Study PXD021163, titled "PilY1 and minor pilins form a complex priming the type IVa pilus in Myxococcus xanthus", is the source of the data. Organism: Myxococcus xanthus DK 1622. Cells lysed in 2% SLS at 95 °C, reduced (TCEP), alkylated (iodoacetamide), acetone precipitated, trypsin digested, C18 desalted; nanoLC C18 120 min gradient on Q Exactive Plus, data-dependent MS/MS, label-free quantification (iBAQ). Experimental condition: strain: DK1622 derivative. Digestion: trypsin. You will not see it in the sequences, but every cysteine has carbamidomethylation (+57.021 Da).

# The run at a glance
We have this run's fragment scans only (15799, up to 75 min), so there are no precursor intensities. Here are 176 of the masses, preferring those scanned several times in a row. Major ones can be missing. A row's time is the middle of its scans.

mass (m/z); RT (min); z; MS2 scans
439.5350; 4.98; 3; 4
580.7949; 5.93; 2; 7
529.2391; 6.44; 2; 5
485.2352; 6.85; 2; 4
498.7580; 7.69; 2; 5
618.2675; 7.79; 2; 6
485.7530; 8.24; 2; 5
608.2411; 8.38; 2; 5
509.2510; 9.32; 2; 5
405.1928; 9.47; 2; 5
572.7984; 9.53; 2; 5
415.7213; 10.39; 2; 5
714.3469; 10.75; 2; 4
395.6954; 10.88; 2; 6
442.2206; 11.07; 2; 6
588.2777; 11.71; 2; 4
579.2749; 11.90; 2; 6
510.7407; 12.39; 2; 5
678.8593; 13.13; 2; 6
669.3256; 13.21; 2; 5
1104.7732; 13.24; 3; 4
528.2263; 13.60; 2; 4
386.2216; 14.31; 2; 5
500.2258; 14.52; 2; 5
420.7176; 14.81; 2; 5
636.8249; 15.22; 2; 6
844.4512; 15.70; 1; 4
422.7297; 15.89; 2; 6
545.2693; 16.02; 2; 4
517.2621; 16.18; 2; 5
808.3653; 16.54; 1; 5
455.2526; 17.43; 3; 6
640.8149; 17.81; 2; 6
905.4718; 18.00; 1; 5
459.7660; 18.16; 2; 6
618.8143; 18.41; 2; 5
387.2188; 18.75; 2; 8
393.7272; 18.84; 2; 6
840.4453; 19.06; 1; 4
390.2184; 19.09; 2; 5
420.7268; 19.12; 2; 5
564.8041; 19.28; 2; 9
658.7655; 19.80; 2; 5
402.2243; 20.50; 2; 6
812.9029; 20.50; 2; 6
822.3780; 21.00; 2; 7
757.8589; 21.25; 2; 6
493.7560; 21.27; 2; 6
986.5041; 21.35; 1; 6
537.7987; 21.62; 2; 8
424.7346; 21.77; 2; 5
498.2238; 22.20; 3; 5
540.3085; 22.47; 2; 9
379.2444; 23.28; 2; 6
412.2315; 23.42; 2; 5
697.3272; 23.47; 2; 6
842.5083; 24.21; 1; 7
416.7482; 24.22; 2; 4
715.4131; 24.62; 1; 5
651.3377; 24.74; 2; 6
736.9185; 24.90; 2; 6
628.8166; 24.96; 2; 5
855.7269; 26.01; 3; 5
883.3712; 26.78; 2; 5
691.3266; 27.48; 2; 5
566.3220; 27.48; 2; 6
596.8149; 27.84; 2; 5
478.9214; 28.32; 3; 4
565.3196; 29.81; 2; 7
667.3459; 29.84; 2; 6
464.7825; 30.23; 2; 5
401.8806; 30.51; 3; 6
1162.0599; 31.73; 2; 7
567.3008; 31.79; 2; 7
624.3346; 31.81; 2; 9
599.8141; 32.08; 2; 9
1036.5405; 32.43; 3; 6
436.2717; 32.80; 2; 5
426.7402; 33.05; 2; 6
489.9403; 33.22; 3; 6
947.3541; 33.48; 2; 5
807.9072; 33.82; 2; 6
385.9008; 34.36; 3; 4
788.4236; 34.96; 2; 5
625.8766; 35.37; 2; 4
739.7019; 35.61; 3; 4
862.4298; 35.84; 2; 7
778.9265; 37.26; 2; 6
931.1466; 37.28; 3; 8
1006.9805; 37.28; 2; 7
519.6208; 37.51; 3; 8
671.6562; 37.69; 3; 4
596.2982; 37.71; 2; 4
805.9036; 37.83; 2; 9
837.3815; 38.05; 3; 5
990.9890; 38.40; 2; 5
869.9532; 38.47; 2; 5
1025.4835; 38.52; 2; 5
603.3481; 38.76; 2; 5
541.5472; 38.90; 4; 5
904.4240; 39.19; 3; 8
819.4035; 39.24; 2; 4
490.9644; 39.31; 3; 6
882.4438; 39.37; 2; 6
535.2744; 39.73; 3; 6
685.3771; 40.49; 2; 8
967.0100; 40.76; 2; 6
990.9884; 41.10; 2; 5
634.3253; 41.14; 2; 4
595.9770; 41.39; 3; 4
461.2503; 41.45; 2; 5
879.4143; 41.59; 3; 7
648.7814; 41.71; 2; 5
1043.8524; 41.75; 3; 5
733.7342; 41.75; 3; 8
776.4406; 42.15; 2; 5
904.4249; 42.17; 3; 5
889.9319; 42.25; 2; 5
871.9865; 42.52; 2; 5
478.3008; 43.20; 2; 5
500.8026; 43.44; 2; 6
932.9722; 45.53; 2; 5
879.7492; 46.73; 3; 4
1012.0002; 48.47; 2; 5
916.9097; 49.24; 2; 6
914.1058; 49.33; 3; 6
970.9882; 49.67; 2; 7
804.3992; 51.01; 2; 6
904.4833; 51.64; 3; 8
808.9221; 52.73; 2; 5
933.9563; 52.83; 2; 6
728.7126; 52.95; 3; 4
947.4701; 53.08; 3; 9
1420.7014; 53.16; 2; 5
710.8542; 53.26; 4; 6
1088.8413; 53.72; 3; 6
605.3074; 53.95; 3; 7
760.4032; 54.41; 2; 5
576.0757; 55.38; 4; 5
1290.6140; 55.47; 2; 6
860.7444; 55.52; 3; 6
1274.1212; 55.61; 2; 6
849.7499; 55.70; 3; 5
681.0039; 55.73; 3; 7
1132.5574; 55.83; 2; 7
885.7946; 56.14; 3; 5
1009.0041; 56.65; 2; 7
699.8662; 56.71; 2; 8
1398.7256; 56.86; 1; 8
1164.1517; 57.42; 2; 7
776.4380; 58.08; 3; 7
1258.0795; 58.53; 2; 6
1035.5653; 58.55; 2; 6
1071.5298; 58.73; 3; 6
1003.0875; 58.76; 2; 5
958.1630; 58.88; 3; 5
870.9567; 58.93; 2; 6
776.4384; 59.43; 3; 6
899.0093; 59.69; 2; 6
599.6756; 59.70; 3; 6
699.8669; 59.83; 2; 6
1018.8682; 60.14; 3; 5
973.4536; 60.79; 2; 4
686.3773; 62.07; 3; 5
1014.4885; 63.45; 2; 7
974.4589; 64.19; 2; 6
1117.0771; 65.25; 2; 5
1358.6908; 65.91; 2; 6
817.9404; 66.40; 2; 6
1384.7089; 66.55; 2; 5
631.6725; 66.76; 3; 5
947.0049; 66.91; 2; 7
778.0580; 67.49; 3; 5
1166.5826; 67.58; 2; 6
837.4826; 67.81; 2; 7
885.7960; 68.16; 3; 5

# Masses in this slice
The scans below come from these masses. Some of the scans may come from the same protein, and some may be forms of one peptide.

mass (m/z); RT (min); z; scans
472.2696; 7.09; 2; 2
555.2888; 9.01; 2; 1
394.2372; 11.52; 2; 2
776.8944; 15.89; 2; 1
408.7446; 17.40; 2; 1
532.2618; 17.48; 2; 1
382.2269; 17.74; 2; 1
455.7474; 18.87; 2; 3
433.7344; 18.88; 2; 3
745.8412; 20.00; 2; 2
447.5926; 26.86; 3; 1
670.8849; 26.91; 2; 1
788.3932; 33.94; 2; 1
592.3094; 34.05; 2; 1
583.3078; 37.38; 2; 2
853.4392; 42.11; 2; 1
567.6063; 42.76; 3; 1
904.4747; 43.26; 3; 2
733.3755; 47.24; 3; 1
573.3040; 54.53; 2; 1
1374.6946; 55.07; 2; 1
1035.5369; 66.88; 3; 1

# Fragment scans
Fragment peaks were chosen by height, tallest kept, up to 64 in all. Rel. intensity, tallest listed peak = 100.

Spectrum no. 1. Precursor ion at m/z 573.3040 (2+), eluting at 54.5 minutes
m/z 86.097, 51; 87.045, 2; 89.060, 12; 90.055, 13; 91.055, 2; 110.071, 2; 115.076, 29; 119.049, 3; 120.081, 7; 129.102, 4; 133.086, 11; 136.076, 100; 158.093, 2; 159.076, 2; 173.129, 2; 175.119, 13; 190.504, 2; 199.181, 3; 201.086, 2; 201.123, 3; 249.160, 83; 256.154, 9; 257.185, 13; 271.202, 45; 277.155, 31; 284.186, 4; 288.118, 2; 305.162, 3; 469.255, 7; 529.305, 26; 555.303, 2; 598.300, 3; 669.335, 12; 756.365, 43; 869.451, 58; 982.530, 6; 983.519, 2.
Suggested sequence: YLLSAEFFR
P(correct): 0.99
From: Outer membrane protein assembly factor BamA (MXAN_4728, Q1D383)
Assignments: {"86.097": "Imm-L/I", "120.081": "Imm-F", "136.076": "Imm-Y", "158.093": "y1-17", "159.076": "internal SA", "173.129": "internal LS-28", "175.119": "y1", "201.086": "internal AE", "201.123": "internal LS", "249.160": "a2", "277.155": "b2", "288.118": "internal SAE", "305.162": "y2-17", "469.255": "y3", "598.300": "y4", "669.335": "y5", "756.365": "y6", "869.451": "y7", "982.530": "y8"}

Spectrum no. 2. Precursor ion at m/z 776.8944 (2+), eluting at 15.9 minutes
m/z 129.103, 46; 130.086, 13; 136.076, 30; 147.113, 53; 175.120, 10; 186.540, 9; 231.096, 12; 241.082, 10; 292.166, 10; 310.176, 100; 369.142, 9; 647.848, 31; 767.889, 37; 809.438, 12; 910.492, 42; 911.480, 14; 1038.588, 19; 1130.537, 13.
Suggested sequence: EEGAQKTESGLIYK
P(correct): 0.99
From: Peptidyl-prolyl cis-trans isomerase (MXAN_7110, Q1CWK0)
Assignments: {"129.103": "y1-18", "130.086": "y1-17", "136.076": "Imm-Y", "147.113": "y1", "231.096": "a2", "241.082": "b2-18", "292.166": "y2-18", "310.176": "y2", "369.142": "b4-18", "647.848": "y12^2", "767.889": "p-18^2", "809.438": "y7", "910.492": "y8", "1038.588": "y9", "1130.537": "b11"}

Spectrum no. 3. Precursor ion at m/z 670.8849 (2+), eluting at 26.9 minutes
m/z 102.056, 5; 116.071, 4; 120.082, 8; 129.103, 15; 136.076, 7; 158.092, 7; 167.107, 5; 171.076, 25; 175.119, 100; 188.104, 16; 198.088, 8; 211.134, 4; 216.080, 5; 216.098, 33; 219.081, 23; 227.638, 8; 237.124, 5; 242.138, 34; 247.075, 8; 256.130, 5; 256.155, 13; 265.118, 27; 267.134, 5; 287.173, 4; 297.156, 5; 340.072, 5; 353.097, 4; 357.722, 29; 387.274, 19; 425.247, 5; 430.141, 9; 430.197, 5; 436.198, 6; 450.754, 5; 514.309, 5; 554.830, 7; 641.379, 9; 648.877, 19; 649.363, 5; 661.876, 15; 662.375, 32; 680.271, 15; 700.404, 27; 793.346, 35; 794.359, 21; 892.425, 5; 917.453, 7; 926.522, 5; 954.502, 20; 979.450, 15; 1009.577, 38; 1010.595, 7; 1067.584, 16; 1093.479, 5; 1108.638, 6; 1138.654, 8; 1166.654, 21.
Suggested sequence: NTVGLRPSELVR
P(correct): 0.90
From: Efflux transporter, HAE1 family, MFP subunit (MXAN_5031, Q1D2D7)
Assignments: {"102.056": "Imm-E", "158.092": "y1-17", "175.119": "y1", "188.104": "a2", "198.088": "b2-18", "216.098": "b2", "287.173": "a3", "297.156": "b3-18", "387.274": "y3", "554.830": "y10-17^2", "641.379": "b6", "661.876": "p-18^2", "662.375": "p-17^2", "700.404": "y6", "954.502": "b9", "1009.577": "y9-17", "1067.584": "b10", "1108.638": "y10-17", "1138.654": "a11", "1166.654": "b11"}

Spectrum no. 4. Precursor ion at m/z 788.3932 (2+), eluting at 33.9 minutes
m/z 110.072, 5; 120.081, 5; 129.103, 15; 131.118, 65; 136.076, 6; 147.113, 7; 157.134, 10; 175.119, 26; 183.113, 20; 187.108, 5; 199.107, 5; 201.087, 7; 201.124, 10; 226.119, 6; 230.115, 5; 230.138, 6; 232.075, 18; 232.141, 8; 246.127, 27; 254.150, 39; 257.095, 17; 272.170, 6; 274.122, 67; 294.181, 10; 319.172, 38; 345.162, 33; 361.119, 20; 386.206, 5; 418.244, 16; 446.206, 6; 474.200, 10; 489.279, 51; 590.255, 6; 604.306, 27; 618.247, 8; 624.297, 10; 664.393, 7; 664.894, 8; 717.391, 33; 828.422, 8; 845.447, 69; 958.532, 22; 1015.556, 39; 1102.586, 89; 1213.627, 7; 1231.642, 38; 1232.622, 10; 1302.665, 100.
Suggested sequence: LCAESGIQLDAVSGR
P(correct): 0.99
From: D-beta-D-heptose 7-phosphate kinase (MXAN_4710, Q1D3A1)
Assignments: {"175.119": "y1", "187.108": "internal VS", "201.087": "internal AE", "232.075": "internal CA", "232.141": "y2", "246.127": "a2", "274.122": "b2", "319.172": "y3", "345.162": "b3", "361.119": "internal CAE", "386.206": "internal SGIQ", "418.244": "y4", "446.206": "a4", "474.200": "b4", "489.279": "y5", "604.306": "y6", "717.391": "y7", "828.422": "y8-17", "845.447": "y8", "958.532": "y9", "1015.556": "y10", "1102.586": "y11", "1213.627": "y12-18", "1231.642": "y12", "1302.665": "y13"}

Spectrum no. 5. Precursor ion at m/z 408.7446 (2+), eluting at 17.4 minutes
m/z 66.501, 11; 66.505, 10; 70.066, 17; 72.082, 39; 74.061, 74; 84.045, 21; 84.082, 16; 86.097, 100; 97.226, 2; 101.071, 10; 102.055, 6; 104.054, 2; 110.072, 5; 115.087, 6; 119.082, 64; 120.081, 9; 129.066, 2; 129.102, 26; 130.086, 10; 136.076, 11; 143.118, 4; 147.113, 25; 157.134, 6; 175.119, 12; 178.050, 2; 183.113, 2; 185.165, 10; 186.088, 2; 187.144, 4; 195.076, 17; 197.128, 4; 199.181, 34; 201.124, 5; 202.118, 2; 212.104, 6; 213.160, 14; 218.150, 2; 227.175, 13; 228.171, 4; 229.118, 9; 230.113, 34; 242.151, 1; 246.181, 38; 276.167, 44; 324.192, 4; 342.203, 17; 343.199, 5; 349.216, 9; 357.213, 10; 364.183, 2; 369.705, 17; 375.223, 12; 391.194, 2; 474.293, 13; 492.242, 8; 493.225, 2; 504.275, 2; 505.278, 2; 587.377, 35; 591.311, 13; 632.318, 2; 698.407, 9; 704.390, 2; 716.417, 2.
Suggested sequence: TQLVEVK
P(correct): 0.99
From: Efflux transporter, HAE1 family, MFP subunit (MXAN_5031, Q1D2D7)
Assignments: {"72.082": "Imm-V", "74.061": "a1", "84.045": "Imm-E-18", "84.082": "Imm-K-17", "86.097": "Imm-L/I", "101.071": "Imm-Q", "102.055": "Imm-E", "129.102": "y1-18", "130.086": "y1-17", "147.113": "y1", "185.165": "internal LV-28", "201.124": "internal VE-28", "202.118": "a2", "212.104": "b2-18", "213.160": "internal LV", "228.171": "y2-18", "229.118": "internal VE", "230.113": "b2", "242.151": "internal QL", "246.181": "y2", "324.192": "internal LVE-18", "342.203": "internal LVE", "343.199": "b3", "349.216": "y6-18^2", "357.213": "y3-18", "375.223": "y3", "474.293": "y4", "587.377": "y5", "698.407": "y6-17"}
Probable second peptide in the scan: LLVTDTR, 2+, precursor 409.24. Ions: y1 175.119, b2 227.175, y2 276.167, y3 391.194, y4 492.242, y5 591.311, y6 704.390

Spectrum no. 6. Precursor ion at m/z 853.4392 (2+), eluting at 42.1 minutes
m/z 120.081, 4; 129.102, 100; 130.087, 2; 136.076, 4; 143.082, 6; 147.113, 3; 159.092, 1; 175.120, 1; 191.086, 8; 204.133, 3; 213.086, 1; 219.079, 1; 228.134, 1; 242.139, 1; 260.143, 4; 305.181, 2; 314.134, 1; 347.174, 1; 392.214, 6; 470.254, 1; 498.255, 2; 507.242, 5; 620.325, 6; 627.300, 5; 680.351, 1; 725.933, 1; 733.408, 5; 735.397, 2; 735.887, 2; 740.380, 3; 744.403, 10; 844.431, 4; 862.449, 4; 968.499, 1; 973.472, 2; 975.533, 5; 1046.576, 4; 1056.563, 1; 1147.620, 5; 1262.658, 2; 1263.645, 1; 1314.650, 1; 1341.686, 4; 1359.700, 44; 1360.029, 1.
Suggested sequence: SMKPDTALEILDSTGK
P(correct): 0.99
From: Efflux transporter, HAE1 family, MFP subunit (MXAN_5031, Q1D2D7)
Assignments: {"129.102": "y1-18", "130.087": "y1-17", "147.113": "y1", "191.086": "a2", "204.133": "y2", "213.086": "internal PD", "219.079": "b2", "260.143": "internal MK", "305.181": "y3", "314.134": "internal PDT", "347.174": "b3", "392.214": "y4", "498.255": "internal PDTAL", "507.242": "y5", "620.325": "y6", "627.300": "internal PDTALE", "680.351": "y13^2", "733.408": "y7", "735.397": "y14-18^2", "735.887": "y14-17^2", "744.403": "y14^2", "844.431": "b8", "862.449": "y8", "973.472": "b9", "975.533": "y9", "1046.576": "y10", "1147.620": "y11", "1262.658": "y12", "1314.650": "b12", "1341.686": "y13-18", "1359.700": "y13"}

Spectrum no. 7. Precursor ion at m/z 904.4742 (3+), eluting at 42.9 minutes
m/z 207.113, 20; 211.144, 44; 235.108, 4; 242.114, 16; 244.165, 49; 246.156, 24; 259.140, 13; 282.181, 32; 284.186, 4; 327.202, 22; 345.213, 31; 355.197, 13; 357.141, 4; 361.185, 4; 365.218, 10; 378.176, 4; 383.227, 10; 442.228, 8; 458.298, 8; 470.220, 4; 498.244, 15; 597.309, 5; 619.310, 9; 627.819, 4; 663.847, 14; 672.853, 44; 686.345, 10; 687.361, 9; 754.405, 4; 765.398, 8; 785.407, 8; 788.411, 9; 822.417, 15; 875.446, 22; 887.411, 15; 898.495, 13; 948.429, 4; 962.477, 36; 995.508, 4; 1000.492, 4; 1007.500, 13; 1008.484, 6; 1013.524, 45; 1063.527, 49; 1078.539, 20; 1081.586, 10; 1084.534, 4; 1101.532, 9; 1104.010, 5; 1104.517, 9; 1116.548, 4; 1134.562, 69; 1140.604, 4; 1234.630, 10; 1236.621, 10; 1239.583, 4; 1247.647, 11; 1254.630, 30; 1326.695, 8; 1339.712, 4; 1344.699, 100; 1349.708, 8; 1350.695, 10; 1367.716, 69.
Suggested sequence: VKDGTANVLDPSGIPIATSSTNDITPK
P(correct): 0.99
From: Lipoprotein (MXAN_2183, Q1DAB7)
Assignments: {"211.144": "b2-17", "242.114": "internal PSG", "244.165": "y2", "282.181": "internal PIA", "327.202": "y3-18", "345.213": "y3", "355.197": "internal PSGI", "357.141": "internal DPSG", "383.227": "internal PIAT", "442.228": "internal NVLD", "458.298": "y4", "619.310": "b13-17^2", "627.819": "b13^2", "663.847": "y13-18^2", "672.853": "y13^2", "686.345": "b7", "687.361": "y6", "785.407": "b8", "788.411": "y7", "875.446": "y8", "898.495": "b9", "962.477": "y9", "995.508": "b10-18", "1013.524": "b10", "1063.527": "y10", "1116.548": "y11-18", "1134.562": "y11", "1234.630": "b25^2", "1236.621": "b13-18", "1247.647": "y12", "1254.630": "b13", "1326.695": "y13-18", "1339.712": "a14", "1344.699": "y13", "1349.708": "b14-18", "1350.695": "b14-17", "1367.716": "b14"}
Probable second peptide in the scan: AYGGGVFFQEGSNYGVAGQGPAVHDAR, 3+, precursor 904.43. Ions: b2 235.108, y2 246.156, y3 361.185, y4 498.244, y5 597.309, y7 765.398, y8 822.417, y10 1007.500, y11 1078.539

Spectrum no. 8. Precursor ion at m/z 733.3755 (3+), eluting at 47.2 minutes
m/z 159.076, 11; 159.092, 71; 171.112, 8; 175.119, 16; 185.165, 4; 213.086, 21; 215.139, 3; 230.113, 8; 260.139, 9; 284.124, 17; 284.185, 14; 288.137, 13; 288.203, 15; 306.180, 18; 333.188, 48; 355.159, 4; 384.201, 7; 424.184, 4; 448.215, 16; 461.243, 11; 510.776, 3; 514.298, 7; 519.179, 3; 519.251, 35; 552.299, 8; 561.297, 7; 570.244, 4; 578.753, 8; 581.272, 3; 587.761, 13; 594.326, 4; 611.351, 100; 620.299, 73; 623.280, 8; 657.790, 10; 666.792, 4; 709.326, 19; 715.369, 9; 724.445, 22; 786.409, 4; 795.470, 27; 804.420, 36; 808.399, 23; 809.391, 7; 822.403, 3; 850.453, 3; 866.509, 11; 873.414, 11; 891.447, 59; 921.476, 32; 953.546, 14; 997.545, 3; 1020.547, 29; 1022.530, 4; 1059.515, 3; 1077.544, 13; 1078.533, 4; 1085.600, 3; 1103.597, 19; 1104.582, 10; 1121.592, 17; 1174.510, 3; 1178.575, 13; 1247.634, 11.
Suggested sequence: VASEGHQVLVTWSALTADTGR
P(correct): 0.99
From: Lipoprotein (MXAN_2183, Q1DAB7)
Assignments: {"159.076": "internal AS", "159.092": "Imm-W", "171.112": "b2", "175.119": "y1", "215.139": "internal LT", "260.139": "internal TW-28", "288.137": "internal TW", "333.188": "y3", "448.215": "y4", "461.243": "b9^2", "510.776": "b10^2", "519.251": "y5", "552.299": "b11-18^2", "561.297": "b11^2", "581.272": "b6", "620.299": "y6", "709.326": "b7", "715.369": "y7-18", "786.409": "y8-18", "804.420": "y8", "808.399": "b8", "891.447": "y9", "921.476": "b9", "1020.547": "b10", "1059.515": "y10-18", "1121.592": "b11", "1178.575": "y11"}
Probable second peptide in the scan: FVHFDSSAPDAASAALPPELR, 3+, precursor 733.37. Ions: y2 288.203, b3 384.201, y4 514.298, y5 611.351, y7 795.470, y8 866.509, y9 953.546, b11 1174.510

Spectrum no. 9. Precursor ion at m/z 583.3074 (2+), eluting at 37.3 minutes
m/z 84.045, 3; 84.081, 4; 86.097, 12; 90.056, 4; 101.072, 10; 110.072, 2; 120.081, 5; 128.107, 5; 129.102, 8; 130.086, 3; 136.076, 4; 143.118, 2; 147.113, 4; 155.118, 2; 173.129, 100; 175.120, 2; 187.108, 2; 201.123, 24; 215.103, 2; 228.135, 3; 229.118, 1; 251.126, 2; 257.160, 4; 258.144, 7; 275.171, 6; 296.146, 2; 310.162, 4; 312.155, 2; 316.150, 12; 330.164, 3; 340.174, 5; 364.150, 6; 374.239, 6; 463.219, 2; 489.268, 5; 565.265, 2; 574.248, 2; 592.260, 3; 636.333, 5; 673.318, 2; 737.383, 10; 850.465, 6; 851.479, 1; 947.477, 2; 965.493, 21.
Suggested sequence: TVDLTFDVQK
P(correct): 0.99
From: Outer membrane protein assembly factor BamA (MXAN_4728, Q1D383)
Assignments: {"84.045": "Imm-Q-17", "84.081": "Imm-K-17", "86.097": "Imm-L/I", "101.072": "Imm-Q", "120.081": "Imm-F", "129.102": "y1-18", "130.086": "y1-17", "147.113": "y1", "173.129": "a2", "187.108": "internal VD-28", "201.123": "b2", "215.103": "internal VD", "228.135": "internal VQ", "229.118": "internal DL", "257.160": "y2-18", "258.144": "y2-17", "275.171": "y2", "310.162": "y5-17^2", "312.155": "internal DLT-18", "316.150": "b3", "330.164": "internal DLT", "364.150": "internal TFD", "374.239": "y3", "463.219": "internal TFDV", "489.268": "y4", "636.333": "y5", "737.383": "y6", "850.465": "y7", "947.477": "y8-18", "965.493": "y8"}

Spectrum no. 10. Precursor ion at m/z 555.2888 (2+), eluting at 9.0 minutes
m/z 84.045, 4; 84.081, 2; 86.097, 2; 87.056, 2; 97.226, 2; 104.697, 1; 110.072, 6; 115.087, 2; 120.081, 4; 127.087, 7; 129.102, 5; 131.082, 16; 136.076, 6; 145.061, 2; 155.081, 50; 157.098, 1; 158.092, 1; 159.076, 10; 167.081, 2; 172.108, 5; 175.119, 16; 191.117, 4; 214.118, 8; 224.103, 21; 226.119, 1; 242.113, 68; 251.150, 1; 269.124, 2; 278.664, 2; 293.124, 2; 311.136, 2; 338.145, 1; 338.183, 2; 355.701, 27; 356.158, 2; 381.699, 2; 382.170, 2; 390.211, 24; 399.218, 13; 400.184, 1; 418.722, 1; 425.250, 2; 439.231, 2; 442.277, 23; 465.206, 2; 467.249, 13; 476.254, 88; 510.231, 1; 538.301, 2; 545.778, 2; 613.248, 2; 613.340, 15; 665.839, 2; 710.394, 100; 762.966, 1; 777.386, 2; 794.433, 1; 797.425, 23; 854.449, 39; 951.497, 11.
Suggested sequence: SAPGSPGNPAVR
P(correct): 0.99
From: Cobalt-zinc-cadmium resistance protein (MXAN_0985, Q1DDM7)
Assignments: {"87.056": "Imm-N", "127.087": "internal PG-28", "131.082": "a2", "145.061": "internal GS", "155.081": "internal PG", "158.092": "y1-17", "159.076": "b2", "175.119": "y1", "224.103": "internal PGS-18", "226.119": "internal APG", "242.113": "internal PGS", "269.124": "internal PGN", "355.701": "y7^2", "356.158": "internal SPGN", "382.170": "b5-18", "390.211": "y8-18^2", "399.218": "y8^2", "400.184": "b5", "418.722": "y9-18^2", "425.250": "y4-17", "442.277": "y4", "467.249": "y10-18^2", "476.254": "y10^2", "510.231": "internal PGSPGN", "613.340": "y6", "710.394": "y7", "797.425": "y8", "854.449": "y9", "951.497": "y10"}

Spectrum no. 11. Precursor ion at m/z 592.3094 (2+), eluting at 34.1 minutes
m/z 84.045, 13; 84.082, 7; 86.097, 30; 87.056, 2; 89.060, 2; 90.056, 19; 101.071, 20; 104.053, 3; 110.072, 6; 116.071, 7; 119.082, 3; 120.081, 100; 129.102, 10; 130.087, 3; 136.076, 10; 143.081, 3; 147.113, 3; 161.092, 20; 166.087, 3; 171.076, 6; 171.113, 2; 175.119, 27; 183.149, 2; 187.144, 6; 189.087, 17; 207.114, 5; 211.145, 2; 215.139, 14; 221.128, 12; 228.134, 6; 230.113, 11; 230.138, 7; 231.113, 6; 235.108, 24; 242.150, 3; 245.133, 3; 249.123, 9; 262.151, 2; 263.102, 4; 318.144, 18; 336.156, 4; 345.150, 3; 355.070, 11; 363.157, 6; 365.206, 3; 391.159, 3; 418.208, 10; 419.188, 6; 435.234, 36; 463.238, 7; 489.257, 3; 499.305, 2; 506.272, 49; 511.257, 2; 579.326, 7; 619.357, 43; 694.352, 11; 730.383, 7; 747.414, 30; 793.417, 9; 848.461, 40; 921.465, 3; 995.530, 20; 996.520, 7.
Suggested sequence: TSFTQLAPYR
P(correct): 0.99
From: Lipoprotein (MXAN_5270, Q1D1Q1)
Assignments: {"84.045": "Imm-Q-17", "86.097": "Imm-L/I", "101.071": "Imm-Q", "120.081": "Imm-F", "136.076": "Imm-Y", "161.092": "a2", "171.076": "b2-18", "175.119": "y1", "189.087": "b2", "207.114": "internal SF-28", "221.128": "internal FT-28", "230.113": "internal TQ", "231.113": "internal FT-18", "235.108": "internal SF", "242.150": "internal QL", "249.123": "internal FT", "318.144": "b3-18", "336.156": "b3", "418.208": "y3-17", "419.188": "b4-18", "435.234": "y3", "506.272": "y4", "619.357": "y5", "730.383": "y6-17", "747.414": "y6", "848.461": "y7", "995.530": "y8"}

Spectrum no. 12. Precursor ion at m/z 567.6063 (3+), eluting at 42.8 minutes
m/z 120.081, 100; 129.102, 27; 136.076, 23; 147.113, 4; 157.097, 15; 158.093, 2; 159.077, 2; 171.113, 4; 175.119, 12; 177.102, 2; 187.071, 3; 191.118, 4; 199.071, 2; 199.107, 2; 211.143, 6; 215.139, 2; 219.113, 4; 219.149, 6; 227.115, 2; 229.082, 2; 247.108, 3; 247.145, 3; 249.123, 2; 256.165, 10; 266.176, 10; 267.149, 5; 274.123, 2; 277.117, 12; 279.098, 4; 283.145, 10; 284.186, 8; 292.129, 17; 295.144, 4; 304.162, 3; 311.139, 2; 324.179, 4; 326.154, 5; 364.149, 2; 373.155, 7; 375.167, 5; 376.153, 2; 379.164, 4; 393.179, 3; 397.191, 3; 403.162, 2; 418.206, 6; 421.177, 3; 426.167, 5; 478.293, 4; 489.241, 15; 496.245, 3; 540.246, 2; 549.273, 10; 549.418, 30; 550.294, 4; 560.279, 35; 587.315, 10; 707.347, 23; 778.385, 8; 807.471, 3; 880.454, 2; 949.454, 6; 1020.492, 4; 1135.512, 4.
Suggested sequence: GVVFYDAGNAFAANER
P(correct): 0.99
From: Outer membrane protein assembly factor BamA (MXAN_4728, Q1D383)
Assignments: {"120.081": "Imm-F", "129.102": "a2", "136.076": "Imm-Y", "157.097": "b2", "158.093": "y1-17", "159.077": "internal DA-28", "175.119": "y1", "187.071": "internal DA", "191.118": "internal AF-28", "219.113": "internal AF", "219.149": "internal VF-28", "247.145": "internal VF", "256.165": "b3", "279.098": "internal YD", "283.145": "internal FY-28", "304.162": "y2", "311.139": "internal FY", "418.206": "y3", "426.167": "internal FYD", "489.241": "y4", "560.279": "y5", "707.347": "y6", "778.385": "y7", "949.454": "y9", "1020.492": "y10", "1135.512": "y11"}

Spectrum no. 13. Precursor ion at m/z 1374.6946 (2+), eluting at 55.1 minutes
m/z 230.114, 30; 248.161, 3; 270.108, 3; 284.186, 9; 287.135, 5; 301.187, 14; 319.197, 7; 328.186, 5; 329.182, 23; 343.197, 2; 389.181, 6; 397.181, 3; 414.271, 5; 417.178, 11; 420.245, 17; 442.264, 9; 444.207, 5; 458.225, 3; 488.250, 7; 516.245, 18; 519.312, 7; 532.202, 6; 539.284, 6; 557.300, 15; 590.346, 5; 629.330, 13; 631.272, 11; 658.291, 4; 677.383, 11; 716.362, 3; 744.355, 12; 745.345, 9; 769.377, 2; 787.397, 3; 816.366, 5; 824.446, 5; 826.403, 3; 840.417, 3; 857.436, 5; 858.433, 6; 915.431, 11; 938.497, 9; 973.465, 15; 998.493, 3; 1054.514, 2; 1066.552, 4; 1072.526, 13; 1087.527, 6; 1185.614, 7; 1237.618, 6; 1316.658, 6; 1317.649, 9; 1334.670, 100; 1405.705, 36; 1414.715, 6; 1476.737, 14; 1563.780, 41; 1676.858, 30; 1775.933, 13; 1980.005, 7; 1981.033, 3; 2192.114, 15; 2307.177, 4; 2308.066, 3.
Suggested sequence: TGAVLDPDGFVISAAPGNQNFSAVTATK
P(correct): 0.99
From: Lipoprotein (MXAN_2183, Q1DAB7)
Assignments: {"230.114": "b3", "248.161": "y2", "270.108": "internal PDG", "301.187": "y3-18", "319.197": "y3", "328.186": "internal VLD", "329.182": "b4", "343.197": "internal ISAA", "397.181": "internal PGNQ", "414.271": "a5", "417.178": "internal PDGF", "420.245": "y4", "442.264": "b5", "516.245": "internal PDGFV", "519.312": "y5", "539.284": "b6-18", "557.300": "b6", "590.346": "y6", "629.330": "internal PDGFVI", "658.291": "internal PGNQNF", "677.383": "y7", "769.377": "b8", "824.446": "y8", "826.403": "b9", "938.497": "y9", "973.465": "b10", "1054.514": "b11-18", "1066.552": "y10", "1072.526": "b11", "1087.527": "y22-18^2", "1185.614": "b12", "1237.618": "y12", "1316.658": "y13-18", "1317.649": "y13-17", "1334.670": "y13", "1405.705": "y14", "1414.715": "b15", "1476.737": "y15", "1563.780": "y16", "1676.858": "y17", "1775.933": "y18", "1980.005": "y20", "2192.114": "y22"}

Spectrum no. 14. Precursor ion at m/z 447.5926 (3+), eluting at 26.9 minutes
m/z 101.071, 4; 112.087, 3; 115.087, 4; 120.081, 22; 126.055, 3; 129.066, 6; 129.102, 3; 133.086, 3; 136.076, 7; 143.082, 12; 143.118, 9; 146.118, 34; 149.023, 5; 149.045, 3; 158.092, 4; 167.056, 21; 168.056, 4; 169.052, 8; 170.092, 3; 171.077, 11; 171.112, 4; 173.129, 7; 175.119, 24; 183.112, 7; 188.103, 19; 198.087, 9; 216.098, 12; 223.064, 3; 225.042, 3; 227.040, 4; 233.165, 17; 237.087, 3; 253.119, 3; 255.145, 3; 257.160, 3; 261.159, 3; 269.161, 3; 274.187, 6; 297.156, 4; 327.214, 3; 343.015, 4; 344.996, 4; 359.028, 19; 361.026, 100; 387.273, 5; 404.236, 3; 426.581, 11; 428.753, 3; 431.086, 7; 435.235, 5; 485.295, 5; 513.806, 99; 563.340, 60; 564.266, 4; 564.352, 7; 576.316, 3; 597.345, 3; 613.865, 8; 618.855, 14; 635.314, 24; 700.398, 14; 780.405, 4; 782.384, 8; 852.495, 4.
The same neutral mass as scan 3, in a different charge state and at about the same time. Shared peaks include that scan's b2, y1, y3 and y6.
Suggested sequence: NTVGLRPSELVR
P(correct): 0.99
From: Efflux transporter, HAE1 family, MFP subunit (MXAN_5031, Q1D2D7)
Assignments: {"112.087": "Imm-R-17", "158.092": "y1-17", "175.119": "y1", "188.103": "a2", "198.087": "b2-18", "216.098": "b2", "257.160": "y2-17", "274.187": "y2", "297.156": "b3-18", "327.214": "internal GLR", "387.273": "y3", "428.753": "y7^2", "485.295": "y8^2", "513.806": "y9^2", "563.340": "y10^2", "613.865": "y11^2", "700.398": "y6"}

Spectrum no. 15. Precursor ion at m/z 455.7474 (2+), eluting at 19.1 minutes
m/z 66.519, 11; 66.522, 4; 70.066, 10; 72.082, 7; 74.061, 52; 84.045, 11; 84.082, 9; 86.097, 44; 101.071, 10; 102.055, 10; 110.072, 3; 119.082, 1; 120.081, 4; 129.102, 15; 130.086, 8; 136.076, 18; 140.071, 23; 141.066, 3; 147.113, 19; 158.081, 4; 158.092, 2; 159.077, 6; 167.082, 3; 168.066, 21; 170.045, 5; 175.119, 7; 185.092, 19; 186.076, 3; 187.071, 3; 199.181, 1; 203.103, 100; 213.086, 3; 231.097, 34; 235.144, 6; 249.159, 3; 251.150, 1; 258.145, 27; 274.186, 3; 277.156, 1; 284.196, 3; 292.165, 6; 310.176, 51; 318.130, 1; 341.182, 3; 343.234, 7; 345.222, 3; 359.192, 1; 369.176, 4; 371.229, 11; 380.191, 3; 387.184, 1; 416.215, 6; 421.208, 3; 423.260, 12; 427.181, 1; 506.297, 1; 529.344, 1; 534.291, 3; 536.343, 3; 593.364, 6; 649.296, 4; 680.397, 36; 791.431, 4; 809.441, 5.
Compared with scan 2, the neutral mass is about 642.29 Da lighter. Shared peaks include that scan's y1, y2 and y7.
Suggested sequence: TESGLIYK
P(correct): 0.99
From: Peptidyl-prolyl cis-trans isomerase (MXAN_7110, Q1CWK0)
Assignments: {"74.061": "a1", "84.045": "Imm-E-18", "84.082": "Imm-K-17", "86.097": "Imm-L/I", "102.055": "Imm-E", "129.102": "y1-18", "130.086": "y1-17", "136.076": "Imm-Y", "147.113": "y1", "203.103": "a2", "213.086": "b2-18", "231.097": "b2", "249.159": "internal IY-28", "258.145": "internal SGL", "277.156": "internal IY", "284.196": "internal GLI", "292.165": "y2-18", "310.176": "y2", "318.130": "b3", "371.229": "internal SGLI", "387.184": "internal ESGL", "423.260": "y3", "536.343": "y4", "593.364": "y5", "680.397": "y6", "791.431": "y7-18", "809.441": "y7"}

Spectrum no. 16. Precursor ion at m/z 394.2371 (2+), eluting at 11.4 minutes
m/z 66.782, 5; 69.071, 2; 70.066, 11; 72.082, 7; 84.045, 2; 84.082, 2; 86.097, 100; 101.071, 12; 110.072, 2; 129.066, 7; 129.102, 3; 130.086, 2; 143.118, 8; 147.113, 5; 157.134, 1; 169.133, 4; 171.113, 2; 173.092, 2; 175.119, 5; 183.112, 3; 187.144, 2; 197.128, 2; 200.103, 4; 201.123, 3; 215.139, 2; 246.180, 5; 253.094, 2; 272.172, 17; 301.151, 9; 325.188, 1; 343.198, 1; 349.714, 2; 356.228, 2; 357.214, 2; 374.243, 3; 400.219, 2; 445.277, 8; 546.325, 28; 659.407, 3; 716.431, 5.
Suggested sequence: AGITAQVK
P(correct): 0.99
From: Peptidyl-prolyl cis-trans isomerase (MXAN_7110, Q1CWK0)
Assignments: {"72.082": "Imm-V", "84.045": "Imm-Q-17", "84.082": "Imm-K-17", "86.097": "Imm-L/I", "101.071": "a2", "129.066": "b2", "129.102": "y1-18", "130.086": "y1-17", "143.118": "internal GI-28", "147.113": "y1", "171.113": "internal GI", "173.092": "internal TA", "187.144": "internal IT-28", "197.128": "internal IT-18", "200.103": "internal AQ", "215.139": "internal IT", "246.180": "y2", "301.151": "internal TAQ", "325.188": "b4-18", "343.198": "b4", "349.714": "y7-18^2", "356.228": "y3-18", "357.214": "y3-17", "374.243": "y3", "400.219": "internal TAQV", "445.277": "y4", "546.325": "y5", "659.407": "y6", "716.431": "y7"}

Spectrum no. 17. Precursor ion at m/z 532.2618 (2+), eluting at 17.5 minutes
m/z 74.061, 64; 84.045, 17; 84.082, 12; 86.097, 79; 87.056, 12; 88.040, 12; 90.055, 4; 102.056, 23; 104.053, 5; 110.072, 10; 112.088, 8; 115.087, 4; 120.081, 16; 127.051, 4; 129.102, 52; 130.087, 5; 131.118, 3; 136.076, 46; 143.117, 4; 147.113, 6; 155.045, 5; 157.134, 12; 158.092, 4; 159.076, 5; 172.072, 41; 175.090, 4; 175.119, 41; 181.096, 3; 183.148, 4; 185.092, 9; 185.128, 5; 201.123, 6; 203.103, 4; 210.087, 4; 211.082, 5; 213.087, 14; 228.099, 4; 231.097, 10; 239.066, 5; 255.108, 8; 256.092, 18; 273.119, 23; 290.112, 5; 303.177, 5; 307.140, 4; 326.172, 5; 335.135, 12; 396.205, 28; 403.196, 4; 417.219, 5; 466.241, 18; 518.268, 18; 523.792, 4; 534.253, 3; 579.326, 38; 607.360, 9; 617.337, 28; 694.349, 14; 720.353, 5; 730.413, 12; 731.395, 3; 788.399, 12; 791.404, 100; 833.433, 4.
Suggested sequence: NGTPDIYGAR
P(correct): 0.99
From: Lipoprotein (MXAN_2183, Q1DAB7)
Assignments: {"74.061": "Imm-T", "86.097": "Imm-L/I", "87.056": "a1", "88.040": "Imm-D", "112.088": "Imm-R-17", "136.076": "Imm-Y", "155.045": "b2-17", "158.092": "y1-17", "159.076": "internal GT", "172.072": "b2", "175.119": "y1", "185.092": "internal PD-28", "213.087": "internal PD", "255.108": "b3-18", "256.092": "b3-17", "273.119": "b3", "303.177": "y3", "326.172": "internal PDI", "396.205": "y7^2", "466.241": "y4", "579.326": "y5", "694.349": "y6", "791.404": "y7"}

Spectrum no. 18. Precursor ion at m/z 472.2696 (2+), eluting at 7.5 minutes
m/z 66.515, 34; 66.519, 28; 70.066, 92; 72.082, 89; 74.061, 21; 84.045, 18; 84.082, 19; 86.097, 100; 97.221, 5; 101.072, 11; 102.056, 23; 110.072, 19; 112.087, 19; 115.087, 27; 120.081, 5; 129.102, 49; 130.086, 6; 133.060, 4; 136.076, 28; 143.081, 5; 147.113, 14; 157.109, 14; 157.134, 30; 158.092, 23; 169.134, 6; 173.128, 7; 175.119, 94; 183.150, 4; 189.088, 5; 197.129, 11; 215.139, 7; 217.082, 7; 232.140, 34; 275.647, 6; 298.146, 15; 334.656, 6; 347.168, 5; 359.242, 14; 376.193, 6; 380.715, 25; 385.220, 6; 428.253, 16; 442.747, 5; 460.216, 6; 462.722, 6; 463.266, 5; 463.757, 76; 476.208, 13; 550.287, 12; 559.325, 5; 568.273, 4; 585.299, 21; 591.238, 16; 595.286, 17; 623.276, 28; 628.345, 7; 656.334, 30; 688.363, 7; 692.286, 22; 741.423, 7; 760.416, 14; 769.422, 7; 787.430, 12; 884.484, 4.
Suggested sequence: RVEAEAIR
P(correct): 0.99
From: Outer membrane protein assembly factor BamA (MXAN_4728, Q1D383)
Assignments: {"72.082": "Imm-V", "84.045": "Imm-E-18", "86.097": "Imm-L/I", "102.056": "Imm-E", "112.087": "Imm-R-17", "157.109": "y1-18", "158.092": "y1-17", "175.119": "y1", "359.242": "y3", "385.220": "b3", "463.266": "p-18^2", "463.757": "p-17^2", "559.325": "y5", "568.273": "b5-17", "585.299": "b5", "628.345": "a6", "656.334": "b6", "688.363": "y6", "741.423": "a7", "769.422": "b7", "787.430": "y7"}
Probable second peptide in the scan: SRESYVTDEDGR, 3+, precursor 471.88. Ions: y2 232.140, y3 347.168, b4 460.216, y4 476.208, y5 591.238, b5 623.276, y6 692.286

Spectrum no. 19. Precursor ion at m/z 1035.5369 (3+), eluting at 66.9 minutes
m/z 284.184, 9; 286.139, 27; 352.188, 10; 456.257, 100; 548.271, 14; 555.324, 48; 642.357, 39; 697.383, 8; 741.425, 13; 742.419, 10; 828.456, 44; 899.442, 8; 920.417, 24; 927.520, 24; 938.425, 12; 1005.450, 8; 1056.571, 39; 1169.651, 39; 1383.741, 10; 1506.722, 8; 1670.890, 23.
Suggested sequence: LGDYVGMTTPLTSVAQSDVLEVSVSVPSPR
P(correct): 0.90
From: Efflux transporter, HAE1 family, MFP subunit (MXAN_5031, Q1D2D7)
Assignments: {"286.139": "b3", "456.257": "y4", "548.271": "b5", "555.324": "y5", "642.357": "y6", "741.425": "y7", "828.456": "y8", "920.417": "b9-18", "927.520": "y9", "938.425": "b9", "1056.571": "y10", "1169.651": "y11", "1383.741": "y13"}

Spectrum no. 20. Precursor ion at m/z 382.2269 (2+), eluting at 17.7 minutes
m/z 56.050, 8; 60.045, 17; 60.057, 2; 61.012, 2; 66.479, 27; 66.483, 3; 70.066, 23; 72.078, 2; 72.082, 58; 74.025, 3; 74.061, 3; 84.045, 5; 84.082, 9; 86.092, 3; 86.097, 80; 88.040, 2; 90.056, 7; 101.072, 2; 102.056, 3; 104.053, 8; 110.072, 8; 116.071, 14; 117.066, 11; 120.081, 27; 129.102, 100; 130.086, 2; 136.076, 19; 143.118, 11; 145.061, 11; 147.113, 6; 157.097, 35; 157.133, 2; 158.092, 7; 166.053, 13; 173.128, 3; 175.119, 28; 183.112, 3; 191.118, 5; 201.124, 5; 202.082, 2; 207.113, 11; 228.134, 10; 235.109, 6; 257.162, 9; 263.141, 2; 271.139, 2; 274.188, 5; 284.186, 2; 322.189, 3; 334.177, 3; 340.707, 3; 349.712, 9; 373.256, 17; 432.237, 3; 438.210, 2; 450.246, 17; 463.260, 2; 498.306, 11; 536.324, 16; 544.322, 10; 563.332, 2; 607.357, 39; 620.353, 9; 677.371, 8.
Suggested sequence: GVAYVVR
P(correct): 0.99
From: Outer membrane protein assembly factor BamA (MXAN_4728, Q1D383)
Assignments: {"72.082": "Imm-V", "129.102": "a2", "136.076": "Imm-Y", "157.097": "b2", "158.092": "y1-17", "175.119": "y1", "207.113": "internal AY-28", "228.134": "b3", "235.109": "internal AY", "257.162": "y2-17", "263.141": "internal YV", "274.188": "y2", "334.177": "internal VAY", "373.256": "y3", "536.324": "y4", "607.357": "y5"}
Probable second peptide in the scan: SGGIQFR, 2+, precursor 382.71. Ions: b2 145.061, b3 202.082, y2 322.189, y3 450.246, y4 563.332, y5 620.353, y6 677.371

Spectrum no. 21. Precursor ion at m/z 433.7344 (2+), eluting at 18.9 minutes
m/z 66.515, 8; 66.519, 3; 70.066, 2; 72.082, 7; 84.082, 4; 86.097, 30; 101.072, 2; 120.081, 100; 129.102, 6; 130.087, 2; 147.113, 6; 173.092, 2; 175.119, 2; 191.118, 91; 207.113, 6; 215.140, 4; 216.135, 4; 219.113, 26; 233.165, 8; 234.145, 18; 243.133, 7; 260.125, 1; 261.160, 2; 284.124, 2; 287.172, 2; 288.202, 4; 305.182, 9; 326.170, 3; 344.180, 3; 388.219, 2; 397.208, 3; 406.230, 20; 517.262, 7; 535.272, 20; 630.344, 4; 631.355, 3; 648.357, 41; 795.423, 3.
Suggested sequence: AFLETASK
P(correct): 0.99
From: Peptidyl-prolyl cis-trans isomerase (MXAN_7110, Q1CWK0)
Assignments: {"84.082": "Imm-K-17", "86.097": "Imm-L/I", "120.081": "Imm-F", "129.102": "y1-18", "130.087": "y1-17", "147.113": "y1", "173.092": "internal TA", "191.118": "a2", "215.140": "internal LE-28", "216.135": "y2-18", "219.113": "b2", "233.165": "internal FL-28", "234.145": "y2", "243.133": "internal LE", "260.125": "internal TAS", "261.160": "internal FL", "287.172": "y3-18", "305.182": "y3", "326.170": "internal LET-18", "344.180": "internal LET", "388.219": "y4-18", "406.230": "y4", "517.262": "y5-18", "535.272": "y5", "630.344": "y6-18", "648.357": "y6", "795.423": "y7"}

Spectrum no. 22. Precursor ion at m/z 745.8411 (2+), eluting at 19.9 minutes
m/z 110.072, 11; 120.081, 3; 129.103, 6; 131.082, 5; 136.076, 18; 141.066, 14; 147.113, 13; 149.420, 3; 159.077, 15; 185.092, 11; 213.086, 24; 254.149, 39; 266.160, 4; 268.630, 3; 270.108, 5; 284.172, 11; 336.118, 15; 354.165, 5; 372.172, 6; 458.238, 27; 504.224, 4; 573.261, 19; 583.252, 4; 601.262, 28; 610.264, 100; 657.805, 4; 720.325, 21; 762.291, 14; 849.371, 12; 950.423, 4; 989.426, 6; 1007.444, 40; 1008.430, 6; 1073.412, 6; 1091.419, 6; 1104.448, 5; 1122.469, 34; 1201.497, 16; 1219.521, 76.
Suggested sequence: GTLPDGTEFDSSHK
P(correct): 0.99
From: Peptidyl-prolyl cis-trans isomerase (MXAN_7110, Q1CWK0)
Assignments: {"110.072": "Imm-H", "120.081": "Imm-F", "129.103": "y1-18", "131.082": "a2", "141.066": "b2-18", "147.113": "y1", "159.077": "b2", "185.092": "internal PD-28", "213.086": "internal PD", "254.149": "b3-18", "266.160": "y2-18", "270.108": "internal PDG", "284.172": "y2", "458.238": "y4", "504.224": "y9^2", "573.261": "y5", "601.262": "y11-18^2", "610.264": "y11^2", "657.805": "y12-18^2", "720.325": "y6", "849.371": "y7", "950.423": "y8", "989.426": "y9-18", "1007.444": "y9", "1104.448": "y10-18", "1122.469": "y10", "1219.521": "y11"}

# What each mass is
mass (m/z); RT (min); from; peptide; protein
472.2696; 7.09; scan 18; RVEAEAIR; Outer membrane protein assembly factor BamA (Q1D383)
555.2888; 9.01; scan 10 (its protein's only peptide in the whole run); SAPGSPGNPAVR; Cobalt-zinc-cadmium resistance protein (Q1DDM7) (rests on one peptide)
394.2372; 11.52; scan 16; AGITAQVK; Peptidyl-prolyl cis-trans isomerase (Q1CWK0)
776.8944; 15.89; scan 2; EEGAQKTESGLIYK; Peptidyl-prolyl cis-trans isomerase (Q1CWK0)
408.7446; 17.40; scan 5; TQLVEVK; Efflux transporter, HAE1 family, MFP subunit (Q1D2D7)
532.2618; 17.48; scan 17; NGTPDIYGAR; Lipoprotein (Q1DAB7)
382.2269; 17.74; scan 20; GVAYVVR; Outer membrane protein assembly factor BamA (Q1D383)
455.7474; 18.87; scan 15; TESGLIYK; Peptidyl-prolyl cis-trans isomerase (Q1CWK0)
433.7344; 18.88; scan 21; AFLETASK; Peptidyl-prolyl cis-trans isomerase (Q1CWK0)
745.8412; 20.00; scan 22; GTLPDGTEFDSSHK; Peptidyl-prolyl cis-trans isomerase (Q1CWK0)
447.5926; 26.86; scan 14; NTVGLRPSELVR; Efflux transporter, HAE1 family, MFP subunit (Q1D2D7)
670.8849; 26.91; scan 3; NTVGLRPSELVR; Efflux transporter, HAE1 family, MFP subunit (Q1D2D7)
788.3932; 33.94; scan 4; LCAESGIQLDAVSGR; D-beta-D-heptose 7-phosphate kinase (Q1D3A1)
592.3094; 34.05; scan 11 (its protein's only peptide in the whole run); TSFTQLAPYR; Lipoprotein (Q1D1Q1) (rests on one peptide)
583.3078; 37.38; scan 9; TVDLTFDVQK; Outer membrane protein assembly factor BamA (Q1D383)
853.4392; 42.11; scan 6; SMKPDTALEILDSTGK; Efflux transporter, HAE1 family, MFP subunit (Q1D2D7)
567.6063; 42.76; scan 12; GVVFYDAGNAFAANER; Outer membrane protein assembly factor BamA (Q1D383)
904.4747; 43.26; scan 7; VKDGTANVLDPSGIPIATSSTNDITPK; Lipoprotein (Q1DAB7)
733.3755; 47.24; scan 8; VASEGHQVLVTWSALTADTGR; Lipoprotein (Q1DAB7)
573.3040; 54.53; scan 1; YLLSAEFFR; Outer membrane protein assembly factor BamA (Q1D383)
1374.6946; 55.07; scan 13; TGAVLDPDGFVISAAPGNQNFSAVTATK; Lipoprotein (Q1DAB7)
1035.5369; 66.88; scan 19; LGDYVGMTTPLTSVAQSDVLEVSVSVPSPR; Efflux transporter, HAE1 family, MFP subunit (Q1D2D7)

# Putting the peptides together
- Scans 1, 9, 12, 18 and 20: 5 peptides of Outer membrane protein assembly factor BamA (MXAN_4728, Q1D383). These scans cover residues 11-18, 60-66, 313-322, 461-469 and 674-689 of its 746 residues.
- Scans 2, 15, 16, 21 and 22: 5 peptides of Peptidyl-prolyl cis-trans isomerase (MXAN_7110, Q1CWK0). These scans cover residues 73-80, 116-137 and 159-172 of its 259 residues.
- Scans 3, 5, 6, 14 and 19: 4 peptides of Efflux transporter, HAE1 family, MFP subunit (MXAN_5031, Q1D2D7). These scans cover residues 179-208, 211-226, 244-250 and 255-266 of its 377 residues.
- Scans 7, 8, 13 and 17: 4 peptides of Lipoprotein (MXAN_2183, Q1DAB7). These scans cover residues 252-279 and 291-348 of its 436 residues.